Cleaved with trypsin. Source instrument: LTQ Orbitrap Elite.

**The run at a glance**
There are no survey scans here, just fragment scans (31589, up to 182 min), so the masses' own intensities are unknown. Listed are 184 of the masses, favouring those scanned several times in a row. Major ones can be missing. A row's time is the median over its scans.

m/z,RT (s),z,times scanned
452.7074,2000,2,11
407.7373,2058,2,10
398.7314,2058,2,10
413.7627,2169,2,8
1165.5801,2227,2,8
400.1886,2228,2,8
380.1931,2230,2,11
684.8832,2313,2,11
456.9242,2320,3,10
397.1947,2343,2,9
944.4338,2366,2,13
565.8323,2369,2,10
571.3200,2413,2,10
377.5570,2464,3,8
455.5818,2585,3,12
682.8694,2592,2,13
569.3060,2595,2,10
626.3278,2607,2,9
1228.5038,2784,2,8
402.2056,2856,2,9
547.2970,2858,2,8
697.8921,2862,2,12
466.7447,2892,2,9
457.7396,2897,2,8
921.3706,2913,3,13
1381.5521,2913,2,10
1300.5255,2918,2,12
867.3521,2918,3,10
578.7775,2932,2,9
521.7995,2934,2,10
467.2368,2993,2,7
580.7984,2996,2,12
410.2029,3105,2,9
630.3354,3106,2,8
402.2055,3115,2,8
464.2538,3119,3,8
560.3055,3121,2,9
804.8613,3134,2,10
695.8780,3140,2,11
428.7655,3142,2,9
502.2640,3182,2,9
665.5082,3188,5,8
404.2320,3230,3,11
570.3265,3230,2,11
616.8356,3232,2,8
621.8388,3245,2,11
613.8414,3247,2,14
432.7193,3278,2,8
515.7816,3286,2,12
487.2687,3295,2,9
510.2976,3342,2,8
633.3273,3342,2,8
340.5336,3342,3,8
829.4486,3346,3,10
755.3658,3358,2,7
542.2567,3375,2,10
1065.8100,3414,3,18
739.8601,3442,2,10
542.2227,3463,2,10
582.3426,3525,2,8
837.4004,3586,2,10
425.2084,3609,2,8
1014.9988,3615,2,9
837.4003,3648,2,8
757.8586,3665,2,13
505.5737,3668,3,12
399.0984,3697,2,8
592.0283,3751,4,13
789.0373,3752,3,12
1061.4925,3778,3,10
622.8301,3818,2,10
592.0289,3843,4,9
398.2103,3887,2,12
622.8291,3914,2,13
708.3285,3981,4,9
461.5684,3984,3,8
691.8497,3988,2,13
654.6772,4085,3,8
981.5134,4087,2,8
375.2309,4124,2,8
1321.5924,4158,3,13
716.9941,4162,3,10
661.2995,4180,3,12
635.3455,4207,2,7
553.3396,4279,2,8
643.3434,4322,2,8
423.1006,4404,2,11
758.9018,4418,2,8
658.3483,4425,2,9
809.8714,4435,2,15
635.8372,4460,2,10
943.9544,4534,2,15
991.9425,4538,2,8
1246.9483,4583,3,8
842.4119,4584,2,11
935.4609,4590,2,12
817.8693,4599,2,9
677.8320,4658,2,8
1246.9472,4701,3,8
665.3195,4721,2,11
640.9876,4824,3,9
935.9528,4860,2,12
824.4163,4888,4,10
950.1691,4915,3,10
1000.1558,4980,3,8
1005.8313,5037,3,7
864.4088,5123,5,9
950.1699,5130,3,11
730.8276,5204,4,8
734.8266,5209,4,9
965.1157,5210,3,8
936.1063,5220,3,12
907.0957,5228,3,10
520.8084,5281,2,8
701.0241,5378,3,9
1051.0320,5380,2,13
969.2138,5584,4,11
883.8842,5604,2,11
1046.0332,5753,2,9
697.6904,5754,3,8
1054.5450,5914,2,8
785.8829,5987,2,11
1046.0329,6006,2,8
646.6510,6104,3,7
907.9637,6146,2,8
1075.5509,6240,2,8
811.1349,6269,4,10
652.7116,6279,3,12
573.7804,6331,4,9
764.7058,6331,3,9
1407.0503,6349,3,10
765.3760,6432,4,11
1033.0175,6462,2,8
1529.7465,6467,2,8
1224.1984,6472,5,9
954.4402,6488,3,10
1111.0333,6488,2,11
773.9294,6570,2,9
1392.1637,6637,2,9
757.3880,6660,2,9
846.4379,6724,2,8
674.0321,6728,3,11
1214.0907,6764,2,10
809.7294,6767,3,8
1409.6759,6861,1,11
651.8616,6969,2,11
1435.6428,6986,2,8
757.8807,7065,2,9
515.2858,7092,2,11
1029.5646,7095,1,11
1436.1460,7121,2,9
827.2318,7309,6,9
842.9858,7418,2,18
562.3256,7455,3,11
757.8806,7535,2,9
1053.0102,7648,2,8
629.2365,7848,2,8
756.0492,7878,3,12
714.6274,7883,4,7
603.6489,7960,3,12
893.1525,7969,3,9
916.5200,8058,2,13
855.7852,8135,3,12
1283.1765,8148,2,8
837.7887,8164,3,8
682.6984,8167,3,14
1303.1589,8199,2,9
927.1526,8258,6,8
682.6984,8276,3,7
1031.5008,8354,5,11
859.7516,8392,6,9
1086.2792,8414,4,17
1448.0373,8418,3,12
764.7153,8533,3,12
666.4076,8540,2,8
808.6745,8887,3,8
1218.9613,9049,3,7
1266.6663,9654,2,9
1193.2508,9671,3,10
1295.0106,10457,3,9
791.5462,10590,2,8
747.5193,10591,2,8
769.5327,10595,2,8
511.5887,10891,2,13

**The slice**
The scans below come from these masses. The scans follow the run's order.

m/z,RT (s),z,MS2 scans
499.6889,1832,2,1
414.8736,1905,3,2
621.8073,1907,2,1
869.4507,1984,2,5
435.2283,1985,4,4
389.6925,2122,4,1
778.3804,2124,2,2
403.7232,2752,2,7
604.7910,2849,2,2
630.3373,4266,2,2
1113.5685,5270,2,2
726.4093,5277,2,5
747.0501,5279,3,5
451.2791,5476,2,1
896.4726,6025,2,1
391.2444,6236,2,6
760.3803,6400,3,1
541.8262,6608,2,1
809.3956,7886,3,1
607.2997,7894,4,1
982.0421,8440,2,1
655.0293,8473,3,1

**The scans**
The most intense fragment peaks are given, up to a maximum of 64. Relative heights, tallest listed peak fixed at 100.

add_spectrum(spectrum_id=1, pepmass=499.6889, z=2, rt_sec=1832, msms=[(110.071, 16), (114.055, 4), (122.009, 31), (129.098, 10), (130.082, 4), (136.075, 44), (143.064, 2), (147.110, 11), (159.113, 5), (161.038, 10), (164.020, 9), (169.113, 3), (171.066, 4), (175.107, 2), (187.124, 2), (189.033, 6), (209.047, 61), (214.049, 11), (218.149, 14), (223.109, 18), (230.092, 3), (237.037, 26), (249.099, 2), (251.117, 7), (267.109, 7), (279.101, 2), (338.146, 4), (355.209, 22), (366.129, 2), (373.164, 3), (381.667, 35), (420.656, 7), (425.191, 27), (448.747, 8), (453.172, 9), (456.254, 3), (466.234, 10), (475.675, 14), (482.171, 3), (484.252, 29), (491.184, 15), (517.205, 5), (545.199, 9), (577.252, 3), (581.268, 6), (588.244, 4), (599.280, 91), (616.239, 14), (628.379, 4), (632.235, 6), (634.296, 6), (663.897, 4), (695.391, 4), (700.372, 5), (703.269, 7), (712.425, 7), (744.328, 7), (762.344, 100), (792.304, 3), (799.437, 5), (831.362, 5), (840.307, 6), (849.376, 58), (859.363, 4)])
What it could be:
#1 C[Methylthio]SYDEHAK - near certain
Marked peaks:
- immonium H, 110.071
- a1, 122.009
- immonium Y, 136.075
- y2, 218.149
- b2, 237.037
- int(EH-H2O), 249.099
- int(EH), 267.109
- int(EHA), 338.146
- y3, 355.209
- int(SYD), 366.129
- y6-NH3 2+, 373.164
- y7 2+, 425.191
- int(DEHA), 453.172
- y4, 484.252
- int(YDEH), 545.199
- y5-H2O, 581.268
- y5, 599.280
- y6-H2O, 744.328
- y6, 762.344
- y7-H2O, 831.362
- y7, 849.376

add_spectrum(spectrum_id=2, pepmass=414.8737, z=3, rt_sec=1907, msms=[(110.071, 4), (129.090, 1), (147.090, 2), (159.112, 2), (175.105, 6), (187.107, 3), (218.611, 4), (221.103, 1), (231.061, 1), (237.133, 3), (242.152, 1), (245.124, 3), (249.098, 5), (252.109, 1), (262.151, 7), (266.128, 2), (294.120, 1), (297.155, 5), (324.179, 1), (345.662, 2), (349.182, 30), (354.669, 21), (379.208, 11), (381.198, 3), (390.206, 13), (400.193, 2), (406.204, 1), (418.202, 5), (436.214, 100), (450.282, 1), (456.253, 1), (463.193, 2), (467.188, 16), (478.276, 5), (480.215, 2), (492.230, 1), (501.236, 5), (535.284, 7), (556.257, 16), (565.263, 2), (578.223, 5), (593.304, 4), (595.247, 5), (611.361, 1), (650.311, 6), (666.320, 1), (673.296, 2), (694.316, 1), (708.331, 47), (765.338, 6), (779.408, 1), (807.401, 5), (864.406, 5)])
What it could be:
#1 IQHVDDVSSSR - near certain
Marked peaks:
- immonium H, 110.071
- int(VS-CO), 159.112
- int(VS), 187.107
- y4 2+, 218.611
- int(DD), 231.061
- int(HV), 237.133
- b2, 242.152
- y2-NH3, 245.124
- y2, 262.151
- b5 2+, 297.155
- b6-H2O 2+, 345.662
- y3, 349.182
- b6 2+, 354.669
- b3, 379.208
- y4-H2O, 418.202
- y4, 436.214
- a4, 450.282
- int(HVDD), 467.188
- b4, 478.276
- y9-H2O 2+, 492.230
- y9 2+, 501.236
- y5, 535.284
- y10-H2O 2+, 556.257
- y10 2+, 565.263
- b5, 593.304
- y6, 650.311
- b6, 708.331
- y7, 765.338
- a7, 779.408
- b7, 807.401
- y8, 864.406

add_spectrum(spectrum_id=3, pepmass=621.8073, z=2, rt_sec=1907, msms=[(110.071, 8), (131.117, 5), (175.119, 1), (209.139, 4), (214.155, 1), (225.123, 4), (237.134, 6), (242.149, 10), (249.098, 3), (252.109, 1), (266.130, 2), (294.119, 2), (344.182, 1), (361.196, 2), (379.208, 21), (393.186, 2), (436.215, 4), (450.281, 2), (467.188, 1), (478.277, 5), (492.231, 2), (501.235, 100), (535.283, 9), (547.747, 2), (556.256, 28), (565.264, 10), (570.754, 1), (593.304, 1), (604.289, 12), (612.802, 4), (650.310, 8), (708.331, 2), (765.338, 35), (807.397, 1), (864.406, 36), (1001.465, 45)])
Same neutral mass as scan 2, at another charge and at about the same time. Recurring here: scan 2's b7, y4, y5, y6, y7, y8, y9 2+ and y10 2+.
What it could be:
#1 IQHVDDVSSSR - near certain
Marked peaks:
- immonium H, 110.071
- y1, 175.119
- int(HV-CO), 209.139
- a2, 214.155
- b2-NH3, 225.123
- int(HV), 237.134
- b2, 242.149
- b3-H2O, 361.196
- b3, 379.208
- y4, 436.215
- a4, 450.281
- int(HVDD), 467.188
- b4, 478.277
- y9-H2O 2+, 492.231
- y9 2+, 501.235
- y5, 535.283
- y10-H2O 2+, 556.256
- y10 2+, 565.264
- b5, 593.304
- p-H2O 2+, 612.802
- y6, 650.310
- b6, 708.331
- y7, 765.338
- b7, 807.397
- y8, 864.406
- y9, 1001.465

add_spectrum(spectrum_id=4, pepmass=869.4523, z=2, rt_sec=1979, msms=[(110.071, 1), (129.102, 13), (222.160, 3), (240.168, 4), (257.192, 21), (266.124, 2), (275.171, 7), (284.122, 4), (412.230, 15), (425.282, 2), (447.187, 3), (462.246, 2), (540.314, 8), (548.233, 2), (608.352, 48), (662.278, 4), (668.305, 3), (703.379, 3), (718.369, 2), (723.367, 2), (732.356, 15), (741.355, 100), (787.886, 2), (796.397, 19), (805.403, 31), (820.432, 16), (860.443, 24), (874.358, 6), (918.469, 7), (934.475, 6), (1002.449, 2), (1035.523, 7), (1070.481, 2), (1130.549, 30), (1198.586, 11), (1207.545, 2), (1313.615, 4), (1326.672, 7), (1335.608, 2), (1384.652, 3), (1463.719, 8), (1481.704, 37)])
What it could be: no reliable match

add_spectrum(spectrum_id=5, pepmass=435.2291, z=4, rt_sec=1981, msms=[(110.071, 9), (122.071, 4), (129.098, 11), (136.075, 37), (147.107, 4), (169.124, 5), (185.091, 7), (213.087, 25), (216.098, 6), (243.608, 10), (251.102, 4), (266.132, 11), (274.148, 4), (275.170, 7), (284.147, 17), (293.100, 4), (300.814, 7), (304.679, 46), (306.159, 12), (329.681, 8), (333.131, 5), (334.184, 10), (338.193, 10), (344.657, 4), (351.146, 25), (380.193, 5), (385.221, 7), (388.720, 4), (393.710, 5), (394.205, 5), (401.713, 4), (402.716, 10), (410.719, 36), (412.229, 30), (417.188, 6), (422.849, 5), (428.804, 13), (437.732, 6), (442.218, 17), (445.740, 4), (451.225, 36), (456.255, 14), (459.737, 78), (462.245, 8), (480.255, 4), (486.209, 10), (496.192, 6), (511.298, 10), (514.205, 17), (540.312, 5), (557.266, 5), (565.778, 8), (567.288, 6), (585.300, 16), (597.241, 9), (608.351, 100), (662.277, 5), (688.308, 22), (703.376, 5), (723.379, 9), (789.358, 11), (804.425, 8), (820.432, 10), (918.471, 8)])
What it could be:
#1 KKP[Oxidation]ADFTNPDPVHQK - toss-up
Marked peaks:
- immonium H, 110.071
- int(P[Oxidation]A), 185.091
- int(PD), 213.087
- int(TN), 216.098
- y7 3+, 274.148
- y2, 275.170
- y5 2+, 304.679
- b7-H2O 2+, 393.710
- b7-NH3 2+, 394.205
- y7-H2O 2+, 401.713
- b7 2+, 402.716
- y7 2+, 410.719
- y3, 412.229
- b8-NH3 2+, 451.225
- b8 2+, 459.737
- int(PVHQ), 462.245
- y4, 511.298
- b10-NH3 2+, 557.266
- b10 2+, 565.778
- y5, 608.351
- int(P[Oxidation]ADFTN), 662.277
- b6, 703.376
- y6, 723.379
- b7, 804.425
- y7, 820.432
- b8, 918.471

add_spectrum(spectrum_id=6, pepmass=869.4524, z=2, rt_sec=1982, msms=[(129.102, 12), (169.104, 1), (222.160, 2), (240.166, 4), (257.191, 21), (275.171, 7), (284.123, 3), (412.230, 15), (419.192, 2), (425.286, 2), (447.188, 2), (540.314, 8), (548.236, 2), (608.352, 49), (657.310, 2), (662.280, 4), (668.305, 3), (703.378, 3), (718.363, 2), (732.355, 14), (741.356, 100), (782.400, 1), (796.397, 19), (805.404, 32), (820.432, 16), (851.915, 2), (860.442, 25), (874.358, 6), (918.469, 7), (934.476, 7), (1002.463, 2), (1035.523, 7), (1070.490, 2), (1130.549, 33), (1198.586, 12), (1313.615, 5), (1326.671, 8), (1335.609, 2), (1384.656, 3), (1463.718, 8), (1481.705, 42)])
What it could be: no reliable match

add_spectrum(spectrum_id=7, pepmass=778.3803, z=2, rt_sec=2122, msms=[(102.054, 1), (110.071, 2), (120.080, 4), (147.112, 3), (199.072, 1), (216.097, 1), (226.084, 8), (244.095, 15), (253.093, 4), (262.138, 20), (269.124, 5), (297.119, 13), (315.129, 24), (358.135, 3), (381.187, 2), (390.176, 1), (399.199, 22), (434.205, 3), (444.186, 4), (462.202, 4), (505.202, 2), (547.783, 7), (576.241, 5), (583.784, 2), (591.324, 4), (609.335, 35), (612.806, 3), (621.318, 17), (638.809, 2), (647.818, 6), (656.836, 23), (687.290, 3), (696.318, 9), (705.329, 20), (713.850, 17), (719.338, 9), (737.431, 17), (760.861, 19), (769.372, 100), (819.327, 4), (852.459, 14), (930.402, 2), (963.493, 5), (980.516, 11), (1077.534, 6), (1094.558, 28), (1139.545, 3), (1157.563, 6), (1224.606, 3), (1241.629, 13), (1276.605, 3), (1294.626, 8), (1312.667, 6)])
What it could be:
#1 ENAFNQDKPIHDK - near certain
Marked peaks:
- a1, 102.054
- immonium H, 110.071
- immonium F, 120.080
- y1, 147.112
- a2, 216.097
- b2-H2O, 226.084
- b2, 244.095
- int(HD), 253.093
- y2, 262.138
- b3-H2O, 297.119
- b3, 315.129
- int(NQD), 358.135
- y3-H2O, 381.187
- int(FNQ), 390.176
- y3, 399.199
- a4, 434.205
- b4-H2O, 444.186
- b4, 462.202
- int(FNQD), 505.202
- y9 2+, 547.783
- b5, 576.241
- y5-H2O, 591.324
- y5, 609.335
- y10-NH3 2+, 612.806
- y10 2+, 621.318
- b11-H2O 2+, 638.809
- b11 2+, 647.818
- y11 2+, 656.836
- b12-H2O 2+, 696.318
- b12 2+, 705.329
- y6, 737.431
- p-H2O 2+, 769.372
- b7, 819.327
- y7, 852.459
- b8-NH3, 930.402
- y8-NH3, 963.493
- y8, 980.516
- y9-NH3, 1077.534
- y9, 1094.558
- b10-H2O, 1139.545
- b10, 1157.563
- y10-NH3, 1224.606
- y10, 1241.629
- b11-H2O, 1276.605
- b11, 1294.626
- y11, 1312.667

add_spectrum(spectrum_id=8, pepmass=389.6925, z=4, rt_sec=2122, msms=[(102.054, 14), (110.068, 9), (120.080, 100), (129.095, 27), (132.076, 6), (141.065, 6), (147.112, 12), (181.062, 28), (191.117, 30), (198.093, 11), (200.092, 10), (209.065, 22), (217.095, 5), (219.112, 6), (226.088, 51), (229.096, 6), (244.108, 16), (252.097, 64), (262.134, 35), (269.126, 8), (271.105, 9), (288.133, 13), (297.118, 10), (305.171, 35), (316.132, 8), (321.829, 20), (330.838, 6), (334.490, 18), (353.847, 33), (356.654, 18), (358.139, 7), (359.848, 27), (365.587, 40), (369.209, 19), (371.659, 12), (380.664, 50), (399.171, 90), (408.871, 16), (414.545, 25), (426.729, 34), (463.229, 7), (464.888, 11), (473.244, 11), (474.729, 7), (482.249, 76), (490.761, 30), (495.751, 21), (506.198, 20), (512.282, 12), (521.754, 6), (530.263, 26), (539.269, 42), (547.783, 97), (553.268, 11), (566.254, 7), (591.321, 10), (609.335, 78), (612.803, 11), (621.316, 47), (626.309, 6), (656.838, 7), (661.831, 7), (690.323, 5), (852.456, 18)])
The same neutral mass as scan 7, in a different charge state and at about the same time. The peaks in common include scan 7's y1, y5, y7, y9 2+, y10 2+ and y11 2+.
What it could be:
#1 ENAFNQDKPIHDK - near certain
Marked peaks:
- a1, 102.054
- immonium F, 120.080
- y1, 147.112
- int(AF-CO), 191.117
- int(AF), 219.112
- b3-H2O, 297.118
- y5 2+, 305.171
- y10 3+, 414.545
- y7 2+, 426.729
- int(PIHD), 463.229
- y8-NH3 2+, 482.249
- y8 2+, 490.761
- y4, 512.282
- y9-NH3 2+, 539.269
- y9 2+, 547.783
- y5-H2O, 591.321
- y5, 609.335
- y10-NH3 2+, 612.803
- y10 2+, 621.316
- y11 2+, 656.838
- y7, 852.456

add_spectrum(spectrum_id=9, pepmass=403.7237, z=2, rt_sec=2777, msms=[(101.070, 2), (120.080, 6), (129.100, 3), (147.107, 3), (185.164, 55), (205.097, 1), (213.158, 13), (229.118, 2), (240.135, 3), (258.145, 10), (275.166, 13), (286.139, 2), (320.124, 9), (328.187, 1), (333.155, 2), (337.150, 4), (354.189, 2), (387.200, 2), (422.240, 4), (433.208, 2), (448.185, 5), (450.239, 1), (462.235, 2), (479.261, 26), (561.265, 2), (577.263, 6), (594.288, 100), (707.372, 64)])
What it could be:
#1 VLDGFQK - near certain
Marked peaks:
- immonium Q, 101.070
- immonium F, 120.080
- y1-H2O, 129.100
- a2, 185.164
- int(GF), 205.097
- b2, 213.158
- int(LD), 229.118
- y4 2+, 240.135
- y2-NH3, 258.145
- int(LDG), 286.139
- int(DGF), 320.124
- b3, 328.187
- int(GFQ), 333.155
- y6 2+, 354.189
- y3, 422.240
- int(LDGF), 433.208
- int(DGFQ), 448.185
- y4-NH3, 462.235
- y4, 479.261
- y5-NH3, 577.263
- y5, 594.288
- y6, 707.372

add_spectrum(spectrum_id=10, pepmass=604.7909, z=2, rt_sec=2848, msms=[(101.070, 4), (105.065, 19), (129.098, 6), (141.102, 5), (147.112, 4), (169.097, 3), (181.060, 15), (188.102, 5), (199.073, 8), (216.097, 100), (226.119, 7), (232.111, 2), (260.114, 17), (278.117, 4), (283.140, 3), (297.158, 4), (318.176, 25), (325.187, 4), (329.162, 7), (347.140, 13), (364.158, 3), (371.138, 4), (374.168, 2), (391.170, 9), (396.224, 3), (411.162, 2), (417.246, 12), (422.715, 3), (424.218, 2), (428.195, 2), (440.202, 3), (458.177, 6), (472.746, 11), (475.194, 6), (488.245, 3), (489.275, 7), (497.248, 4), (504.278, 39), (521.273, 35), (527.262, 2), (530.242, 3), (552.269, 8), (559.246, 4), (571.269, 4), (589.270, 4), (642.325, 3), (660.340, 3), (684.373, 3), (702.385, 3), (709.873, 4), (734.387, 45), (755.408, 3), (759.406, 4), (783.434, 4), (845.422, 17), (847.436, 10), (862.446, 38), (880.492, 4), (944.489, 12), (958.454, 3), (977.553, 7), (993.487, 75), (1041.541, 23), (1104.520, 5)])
What it could be:
#1 SQMQMVSVGNK - near certain
Marked peaks:
- immonium Q, 101.070
- y1, 147.112
- a2, 188.102
- b2-NH3, 199.073
- b2, 216.097
- y3, 318.176
- b3, 347.140
- y4, 417.246
- y8-H2O 2+, 422.715
- b4-NH3, 458.177
- b4, 475.194
- y9-H2O 2+, 488.245
- y9 2+, 497.248
- y5, 504.278
- y10-H2O 2+, 552.269
- y7, 734.387
- y8-NH3, 845.422
- y8, 862.446
- y9, 993.487
- y10-NH3, 1104.520
Likely co-fragmented peptide: APQVYTIPPPKEQM[Oxidation]AK [z=3] - b2 169.097, b3 297.158, b4 396.224, b6 660.340, y7 847.436, y8 944.489, y9 1041.541

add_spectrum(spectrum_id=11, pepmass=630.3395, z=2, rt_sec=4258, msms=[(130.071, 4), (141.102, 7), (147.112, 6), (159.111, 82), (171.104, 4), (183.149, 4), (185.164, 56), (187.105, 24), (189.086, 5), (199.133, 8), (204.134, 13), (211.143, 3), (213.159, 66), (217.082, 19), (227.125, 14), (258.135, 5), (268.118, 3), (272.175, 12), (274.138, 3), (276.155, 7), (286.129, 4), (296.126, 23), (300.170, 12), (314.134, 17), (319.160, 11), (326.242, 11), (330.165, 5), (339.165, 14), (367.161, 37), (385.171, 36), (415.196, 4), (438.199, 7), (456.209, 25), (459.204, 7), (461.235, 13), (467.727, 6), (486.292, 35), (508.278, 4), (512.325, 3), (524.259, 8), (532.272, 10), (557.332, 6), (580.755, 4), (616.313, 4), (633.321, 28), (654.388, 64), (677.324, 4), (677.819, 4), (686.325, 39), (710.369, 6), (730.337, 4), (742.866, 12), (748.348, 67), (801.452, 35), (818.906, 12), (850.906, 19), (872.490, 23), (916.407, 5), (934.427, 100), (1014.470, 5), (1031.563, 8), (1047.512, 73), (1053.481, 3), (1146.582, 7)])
What it could be:
#1 LVIWDTAGQEK - very likely
Marked peaks:
- y1, 147.112
- a2, 185.164
- int(DT-CO), 189.086
- b2, 213.159
- int(DT), 217.082
- int(IW-CO), 272.175
- y2, 276.155
- int(IW), 300.170
- b3, 326.242
- int(IWD), 415.196
- y8-NH3 2+, 459.204
- y4, 461.235
- b4, 512.325
- y9 2+, 524.259
- y5, 532.272
- y6, 633.321
- y7-H2O, 730.337
- y7, 748.348
- y8-H2O, 916.407
- y8, 934.427
- y9, 1047.512
- y10, 1146.582

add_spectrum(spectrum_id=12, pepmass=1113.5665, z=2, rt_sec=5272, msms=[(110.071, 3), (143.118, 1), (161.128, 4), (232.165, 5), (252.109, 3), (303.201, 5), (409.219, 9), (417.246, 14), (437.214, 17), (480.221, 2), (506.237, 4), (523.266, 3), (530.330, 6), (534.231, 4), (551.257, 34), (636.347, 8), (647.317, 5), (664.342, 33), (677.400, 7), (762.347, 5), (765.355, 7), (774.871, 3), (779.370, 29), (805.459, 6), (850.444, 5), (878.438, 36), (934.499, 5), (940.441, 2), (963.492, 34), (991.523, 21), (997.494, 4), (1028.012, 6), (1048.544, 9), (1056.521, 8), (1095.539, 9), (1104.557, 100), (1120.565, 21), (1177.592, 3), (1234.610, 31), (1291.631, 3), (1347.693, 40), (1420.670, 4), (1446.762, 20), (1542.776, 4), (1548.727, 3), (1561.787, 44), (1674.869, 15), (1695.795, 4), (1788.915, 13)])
What it could be: none found

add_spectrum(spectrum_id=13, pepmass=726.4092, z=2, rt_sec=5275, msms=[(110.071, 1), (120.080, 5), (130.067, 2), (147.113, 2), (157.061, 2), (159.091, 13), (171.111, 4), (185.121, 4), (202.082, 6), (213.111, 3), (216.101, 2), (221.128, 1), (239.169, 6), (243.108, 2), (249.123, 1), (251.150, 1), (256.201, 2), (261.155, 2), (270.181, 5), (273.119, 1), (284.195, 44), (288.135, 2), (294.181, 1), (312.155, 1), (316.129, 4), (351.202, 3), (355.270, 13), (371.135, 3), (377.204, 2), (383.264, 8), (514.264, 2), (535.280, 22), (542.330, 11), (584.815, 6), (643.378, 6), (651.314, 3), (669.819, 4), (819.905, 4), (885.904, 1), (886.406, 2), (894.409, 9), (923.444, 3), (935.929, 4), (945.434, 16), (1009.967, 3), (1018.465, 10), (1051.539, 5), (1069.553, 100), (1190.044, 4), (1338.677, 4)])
What it could be:
#1 LGIVPEVDTPAVNK - likely
Marked peaks:
- y1, 147.113
- b2, 171.111
- a3, 256.201
- y2, 261.155
- int(GIV), 270.181
- b3, 284.195
- a4, 355.270
- b4, 383.264
- y10 2+, 535.280
- y11 2+, 584.815
- y10-H2O, 1051.539
- y10, 1069.553

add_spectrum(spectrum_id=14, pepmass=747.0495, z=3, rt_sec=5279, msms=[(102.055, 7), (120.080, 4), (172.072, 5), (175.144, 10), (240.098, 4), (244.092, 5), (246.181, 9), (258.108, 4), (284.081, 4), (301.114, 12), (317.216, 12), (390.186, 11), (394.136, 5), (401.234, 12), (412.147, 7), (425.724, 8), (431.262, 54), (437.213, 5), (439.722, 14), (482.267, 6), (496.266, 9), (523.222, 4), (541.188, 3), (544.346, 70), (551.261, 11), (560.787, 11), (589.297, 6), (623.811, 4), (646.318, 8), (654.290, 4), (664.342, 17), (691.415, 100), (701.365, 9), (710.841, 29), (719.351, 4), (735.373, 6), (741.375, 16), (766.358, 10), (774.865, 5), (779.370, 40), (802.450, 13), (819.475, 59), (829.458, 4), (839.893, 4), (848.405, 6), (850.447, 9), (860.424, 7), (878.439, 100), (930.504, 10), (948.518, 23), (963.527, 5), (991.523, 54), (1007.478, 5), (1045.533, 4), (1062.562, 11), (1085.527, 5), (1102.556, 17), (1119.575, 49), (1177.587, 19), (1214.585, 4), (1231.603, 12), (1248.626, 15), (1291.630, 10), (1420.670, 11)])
What it could be: no reliable match

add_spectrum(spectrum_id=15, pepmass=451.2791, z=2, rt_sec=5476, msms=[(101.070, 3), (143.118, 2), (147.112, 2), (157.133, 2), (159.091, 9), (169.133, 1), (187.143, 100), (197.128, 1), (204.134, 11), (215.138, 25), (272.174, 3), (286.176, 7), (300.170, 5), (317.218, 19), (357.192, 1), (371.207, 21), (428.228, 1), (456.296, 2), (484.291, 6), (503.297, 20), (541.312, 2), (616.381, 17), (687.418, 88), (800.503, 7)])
What it could be:
#1 TLALWLGK - toss-up
#2 TLAIWLGK - toss-up
These differ only by I and L, which have the same mass.
Marked peaks (best match):
- y1, 147.112
- immonium W, 159.091
- a2, 187.143
- b2-H2O, 197.128
- y2, 204.134
- b2, 215.138
- int(LW-CO), 272.174
- b3, 286.176
- int(LW), 300.170
- y3, 317.218
- int(WLG), 357.192
- int(ALW), 371.207
- int(LALW), 484.291
- y4, 503.297
- y5, 616.381
- y6, 687.418
- y7, 800.503

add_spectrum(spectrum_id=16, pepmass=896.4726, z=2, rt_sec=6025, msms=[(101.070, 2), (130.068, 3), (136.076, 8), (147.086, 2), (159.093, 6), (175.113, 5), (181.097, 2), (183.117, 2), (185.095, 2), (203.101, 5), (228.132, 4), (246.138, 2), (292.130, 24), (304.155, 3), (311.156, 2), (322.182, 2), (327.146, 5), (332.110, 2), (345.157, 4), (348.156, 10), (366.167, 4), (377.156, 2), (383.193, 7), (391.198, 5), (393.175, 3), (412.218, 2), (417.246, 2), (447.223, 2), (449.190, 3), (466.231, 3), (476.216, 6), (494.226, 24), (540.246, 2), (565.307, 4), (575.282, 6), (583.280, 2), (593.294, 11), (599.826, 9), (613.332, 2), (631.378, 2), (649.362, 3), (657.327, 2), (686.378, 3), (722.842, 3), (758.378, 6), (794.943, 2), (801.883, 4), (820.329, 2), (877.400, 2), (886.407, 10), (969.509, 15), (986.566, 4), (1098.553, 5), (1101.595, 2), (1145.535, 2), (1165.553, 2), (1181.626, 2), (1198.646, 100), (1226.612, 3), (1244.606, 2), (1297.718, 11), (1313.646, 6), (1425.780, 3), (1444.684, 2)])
What it could be:
#1 TTYQVPDNIQTLIER with an M+1 precursor - near certain
Marked peaks:
- immonium Q, 101.070
- immonium Y, 136.076
- b2-H2O, 185.095
- b2, 203.101
- int(YQ), 292.130
- b3-H2O, 348.156
- b3, 366.167
- int(YQV), 391.198
- int(TYQ), 393.175
- y3, 417.246
- a4, 466.231
- b4-H2O, 476.216
- b4, 494.226
- b5-H2O, 575.282
- b5, 593.294
- y10 2+, 599.826
- y5, 631.378
- y11 2+, 649.362
- y8, 986.566
- y9, 1101.595
- y10-NH3, 1181.626
- y10, 1198.646
- y11, 1297.718
- y12, 1425.780

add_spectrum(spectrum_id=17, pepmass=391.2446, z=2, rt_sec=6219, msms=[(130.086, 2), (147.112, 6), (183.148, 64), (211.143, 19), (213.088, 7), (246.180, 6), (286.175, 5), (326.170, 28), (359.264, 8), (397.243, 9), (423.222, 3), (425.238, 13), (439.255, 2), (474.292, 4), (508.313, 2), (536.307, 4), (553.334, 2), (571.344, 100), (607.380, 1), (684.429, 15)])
What it could be:
#1 PLPDLVK - near certain
Marked peaks:
- y1-NH3, 130.086
- y1, 147.112
- a2, 183.148
- b2, 211.143
- int(PD), 213.088
- y2, 246.180
- y5 2+, 286.175
- int(LPD), 326.170
- y3, 359.264
- b4, 423.222
- int(PDLV), 425.238
- int(LPDL), 439.255
- y4, 474.292
- a5, 508.313
- b5, 536.307
- y5-H2O, 553.334
- y5, 571.344
- y6, 684.429

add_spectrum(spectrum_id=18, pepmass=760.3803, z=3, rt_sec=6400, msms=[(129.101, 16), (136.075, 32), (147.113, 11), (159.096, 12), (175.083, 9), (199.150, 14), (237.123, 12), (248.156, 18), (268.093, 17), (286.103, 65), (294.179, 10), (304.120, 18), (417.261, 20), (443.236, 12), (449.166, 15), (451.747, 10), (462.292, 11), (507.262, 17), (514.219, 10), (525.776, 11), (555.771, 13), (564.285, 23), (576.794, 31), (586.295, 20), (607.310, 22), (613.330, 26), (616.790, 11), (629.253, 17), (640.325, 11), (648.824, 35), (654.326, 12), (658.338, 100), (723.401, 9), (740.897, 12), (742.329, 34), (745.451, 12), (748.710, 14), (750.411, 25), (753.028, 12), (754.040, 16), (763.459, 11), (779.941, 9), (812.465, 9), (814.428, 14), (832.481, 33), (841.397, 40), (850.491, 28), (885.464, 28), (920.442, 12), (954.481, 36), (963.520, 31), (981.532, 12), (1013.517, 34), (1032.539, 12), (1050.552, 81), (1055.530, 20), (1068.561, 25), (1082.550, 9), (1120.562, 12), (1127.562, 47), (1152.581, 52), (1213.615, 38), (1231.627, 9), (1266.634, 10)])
What it could be:
#1 IFRPGEGGAQNPTLVIDC[Methylthio]AFK - near certain
Marked peaks:
- y1-H2O, 129.101
- y1, 147.113
- y2, 294.179
- b3, 417.261
- b9 2+, 443.236
- b10 2+, 507.262
- y4, 514.219
- b11-NH3 2+, 555.771
- b11 2+, 564.285
- y10 2+, 576.794
- b13-H2O 2+, 654.326
- y6, 742.329
- b8, 814.428
- y7, 841.397
- b9, 885.464
- y8, 954.481
- b10, 1013.517
- y9, 1055.530
- b11, 1127.562
- y10, 1152.581
- y11, 1266.634

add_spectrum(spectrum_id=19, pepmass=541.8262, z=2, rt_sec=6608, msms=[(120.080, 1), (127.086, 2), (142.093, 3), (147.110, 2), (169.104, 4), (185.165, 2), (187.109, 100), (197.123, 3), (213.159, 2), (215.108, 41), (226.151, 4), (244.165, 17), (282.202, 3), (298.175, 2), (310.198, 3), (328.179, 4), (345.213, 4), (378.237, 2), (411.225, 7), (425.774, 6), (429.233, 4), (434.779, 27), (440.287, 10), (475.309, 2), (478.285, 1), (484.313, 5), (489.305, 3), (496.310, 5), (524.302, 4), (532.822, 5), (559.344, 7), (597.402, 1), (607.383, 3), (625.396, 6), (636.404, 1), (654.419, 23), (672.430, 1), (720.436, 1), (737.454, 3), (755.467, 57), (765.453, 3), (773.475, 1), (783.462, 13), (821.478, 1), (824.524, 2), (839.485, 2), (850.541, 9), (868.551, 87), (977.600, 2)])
What it could be:
#1 DVLTIT[Dehydrated]LTPK - long shot
#2 DVLTITLT[Dehydrated]PK - long shot
Too few site-determining ions to place the modification firmly.
Marked peaks (best match):
- y1, 147.110
- int(VL-CO), 185.165
- a2, 187.109
- int(VL), 213.159
- y2, 244.165
- int(TIT[Dehydrated]), 298.175
- y3, 345.213
- y7 2+, 378.237
- b4-H2O, 411.225
- y8-H2O 2+, 425.774
- b4, 429.233
- y8 2+, 434.779
- y4-H2O, 440.287
- y9-H2O 2+, 475.309
- y9 2+, 484.313
- b5-H2O, 524.302
- p-H2O 2+, 532.822
- y6-H2O, 636.404
- y6, 654.419
- b7-H2O, 720.436
- y7-H2O, 737.454
- y7, 755.467
- b8-H2O, 821.478
- b8, 839.485
- y8-H2O, 850.541
- y8, 868.551

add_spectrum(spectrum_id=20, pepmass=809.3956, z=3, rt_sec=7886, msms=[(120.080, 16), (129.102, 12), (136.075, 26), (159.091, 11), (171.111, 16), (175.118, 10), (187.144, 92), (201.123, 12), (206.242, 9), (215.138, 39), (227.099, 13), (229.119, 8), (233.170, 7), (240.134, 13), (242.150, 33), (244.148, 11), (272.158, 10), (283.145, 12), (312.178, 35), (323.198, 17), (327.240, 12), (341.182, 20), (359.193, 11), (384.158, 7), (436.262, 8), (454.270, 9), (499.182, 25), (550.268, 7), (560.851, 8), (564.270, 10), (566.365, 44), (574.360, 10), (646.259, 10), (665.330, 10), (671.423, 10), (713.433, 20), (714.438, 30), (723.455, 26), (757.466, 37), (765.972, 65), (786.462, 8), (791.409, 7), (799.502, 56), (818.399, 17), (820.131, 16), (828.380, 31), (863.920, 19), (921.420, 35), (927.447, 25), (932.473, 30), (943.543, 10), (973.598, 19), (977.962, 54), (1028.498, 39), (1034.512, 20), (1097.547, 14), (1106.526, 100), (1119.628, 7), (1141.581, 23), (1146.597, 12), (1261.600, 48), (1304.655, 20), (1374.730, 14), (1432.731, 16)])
What it could be:
#1 TLGSIIDYMQYLTVYTHDHR - near certain
Marked peaks:
- immonium Y, 136.075
- y1, 175.118
- a2, 187.144
- int(SI), 201.123
- b2, 215.138
- int(ID), 229.119
- b3, 272.158
- y2, 312.178
- b4-H2O, 341.182
- b4, 359.193
- b5-H2O, 454.270
- y4, 564.270
- y6, 828.380
- y13 2+, 863.920
- y14 2+, 921.420
- y7, 927.447
- y15 2+, 977.962
- y8, 1028.498
- y16 2+, 1034.512
- y18 2+, 1106.526
- y9, 1141.581
- y10, 1304.655

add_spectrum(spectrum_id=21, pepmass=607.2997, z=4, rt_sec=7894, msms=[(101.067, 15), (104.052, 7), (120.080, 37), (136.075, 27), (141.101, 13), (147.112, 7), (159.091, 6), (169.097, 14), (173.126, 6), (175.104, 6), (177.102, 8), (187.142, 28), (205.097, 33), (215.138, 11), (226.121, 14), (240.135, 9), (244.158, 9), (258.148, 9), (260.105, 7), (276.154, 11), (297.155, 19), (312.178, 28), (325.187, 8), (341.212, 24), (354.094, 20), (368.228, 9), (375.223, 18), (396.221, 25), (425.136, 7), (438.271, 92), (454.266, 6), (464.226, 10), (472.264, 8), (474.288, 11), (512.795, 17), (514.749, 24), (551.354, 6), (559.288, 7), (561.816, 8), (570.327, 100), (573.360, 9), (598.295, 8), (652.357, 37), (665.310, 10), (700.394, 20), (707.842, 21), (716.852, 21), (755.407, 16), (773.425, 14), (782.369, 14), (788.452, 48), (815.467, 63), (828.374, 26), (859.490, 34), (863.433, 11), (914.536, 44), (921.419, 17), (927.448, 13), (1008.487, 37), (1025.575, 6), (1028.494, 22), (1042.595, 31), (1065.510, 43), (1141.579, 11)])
The same neutral mass as scan 20, in a different charge state and at about the same time. Shared peaks include scan 20's b2, y2, y6, y7, y8, y9 and y14 2+.
What it could be:
#1 TLGSIIDYMQYLTVYTHDHR - near certain
Marked peaks:
- immonium M, 104.052
- immonium Y, 136.075
- a2, 187.142
- y3-H2O 2+, 205.097
- b2, 215.138
- y2, 312.178
- b5-H2O, 454.266
- y7 2+, 464.226
- y8 2+, 514.749
- y5, 665.310
- b7, 700.394
- y11-H2O 2+, 707.842
- y11 2+, 716.852
- y12 2+, 782.369
- y6, 828.374
- y14 2+, 921.419
- y7, 927.448
- y8, 1028.494
- y9, 1141.579

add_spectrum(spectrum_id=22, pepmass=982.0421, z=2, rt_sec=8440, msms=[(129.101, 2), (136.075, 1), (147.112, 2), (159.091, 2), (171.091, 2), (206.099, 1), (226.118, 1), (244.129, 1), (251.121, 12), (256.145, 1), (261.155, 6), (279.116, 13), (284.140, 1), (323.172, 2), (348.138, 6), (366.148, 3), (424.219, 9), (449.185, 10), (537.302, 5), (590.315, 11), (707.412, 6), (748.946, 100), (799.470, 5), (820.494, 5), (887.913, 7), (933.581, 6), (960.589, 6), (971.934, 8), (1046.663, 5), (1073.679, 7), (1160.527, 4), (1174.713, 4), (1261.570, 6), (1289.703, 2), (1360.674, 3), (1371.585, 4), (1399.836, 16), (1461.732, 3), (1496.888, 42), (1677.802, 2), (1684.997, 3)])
What it could be:
#1 MFSTPPQQLILGIIYNK - near certain
Marked peaks:
- y1-H2O, 129.101
- immonium Y, 136.075
- y1, 147.112
- int(PQ), 226.118
- y2-NH3, 244.129
- a2, 251.121
- y2, 261.155
- b2, 279.116
- int(PPQ), 323.172
- b3-H2O, 348.138
- b3, 366.148
- y3, 424.219
- b4-H2O, 449.185
- y4, 537.302
- y6, 707.412
- y13 2+, 748.946
- y14 2+, 799.470
- y7, 820.494
- y8, 933.581
- y9, 1046.663
- y10, 1174.713
- y12, 1399.836
- y13, 1496.888

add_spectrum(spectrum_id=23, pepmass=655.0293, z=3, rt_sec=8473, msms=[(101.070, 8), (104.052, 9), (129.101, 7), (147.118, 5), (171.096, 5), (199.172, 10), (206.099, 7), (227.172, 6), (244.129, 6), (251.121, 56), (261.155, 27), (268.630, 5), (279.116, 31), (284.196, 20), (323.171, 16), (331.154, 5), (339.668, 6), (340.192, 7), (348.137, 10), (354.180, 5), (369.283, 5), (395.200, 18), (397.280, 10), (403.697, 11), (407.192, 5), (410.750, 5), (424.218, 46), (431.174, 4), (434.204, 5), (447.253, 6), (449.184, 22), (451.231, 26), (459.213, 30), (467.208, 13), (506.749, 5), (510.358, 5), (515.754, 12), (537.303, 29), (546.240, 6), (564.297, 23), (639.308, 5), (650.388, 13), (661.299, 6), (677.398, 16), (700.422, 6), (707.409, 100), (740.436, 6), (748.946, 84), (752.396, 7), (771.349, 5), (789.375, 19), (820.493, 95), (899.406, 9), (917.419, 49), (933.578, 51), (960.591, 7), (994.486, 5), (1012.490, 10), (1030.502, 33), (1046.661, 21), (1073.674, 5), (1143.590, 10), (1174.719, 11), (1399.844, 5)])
Same neutral mass as scan 22, in a different charge state. Recurring here: that scan's y4, y6, y7, y8, y9, y10, y12 and y13 2+.
What it could be:
#1 MFSTPPQQLILGIIYNK - near certain
Marked peaks:
- immonium Q, 101.070
- immonium M, 104.052
- y1-H2O, 129.101
- y2-NH3, 244.129
- a2, 251.121
- y2, 261.155
- b2, 279.116
- int(ILG), 284.196
- int(PPQ), 323.171
- b3-H2O, 348.137
- int(PQQ), 354.180
- int(LILG), 397.280
- y3-NH3, 407.192
- y7 2+, 410.750
- y3, 424.218
- b4-H2O, 449.184
- int(PPQQ), 451.231
- y4, 537.303
- b5-H2O, 546.240
- y5, 650.388
- b6, 661.299
- int(PPQQLI), 677.398
- y12 2+, 700.422
- y6, 707.409
- y13-NH3 2+, 740.436
- y13 2+, 748.946
- b7-H2O, 771.349
- y7, 820.493
- b8-H2O, 899.406
- b8, 917.419
- y8, 933.578
- b9-H2O, 1012.490
- b9, 1030.502
- y9, 1046.661
- b10, 1143.590
- y10, 1174.719
- y12, 1399.844

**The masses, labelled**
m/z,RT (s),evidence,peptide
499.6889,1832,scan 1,C[Methylthio]SYDEHAK
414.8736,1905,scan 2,IQHVDDVSSSR
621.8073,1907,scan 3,IQHVDDVSSSR
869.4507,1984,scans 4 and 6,unknown
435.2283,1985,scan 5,KKP[Oxidation]ADFTNPDPVHQK (uncertain)
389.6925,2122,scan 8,ENAFNQDKPIHDK
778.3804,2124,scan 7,ENAFNQDKPIHDK
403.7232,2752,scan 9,VLDGFQK
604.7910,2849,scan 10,SQMQMVSVGNK
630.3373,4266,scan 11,LVIWDTAGQEK
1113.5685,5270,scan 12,unknown
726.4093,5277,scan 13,LGIVPEVDTPAVNK (uncertain)
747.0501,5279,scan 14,unknown
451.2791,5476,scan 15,TLALWLGK (I or L uncertain)
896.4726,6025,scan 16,TTYQVPDNIQTLIER with an M+1 precursor
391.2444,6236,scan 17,PLPDLVK
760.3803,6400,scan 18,IFRPGEGGAQNPTLVIDC[Methylthio]AFK
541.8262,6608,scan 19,DVLTIT[Dehydrated]LTPK (only a guess)
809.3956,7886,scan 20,TLGSIIDYMQYLTVYTHDHR
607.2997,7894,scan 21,TLGSIIDYMQYLTVYTHDHR
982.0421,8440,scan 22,MFSTPPQQLILGIIYNK
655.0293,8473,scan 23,MFSTPPQQLILGIIYNK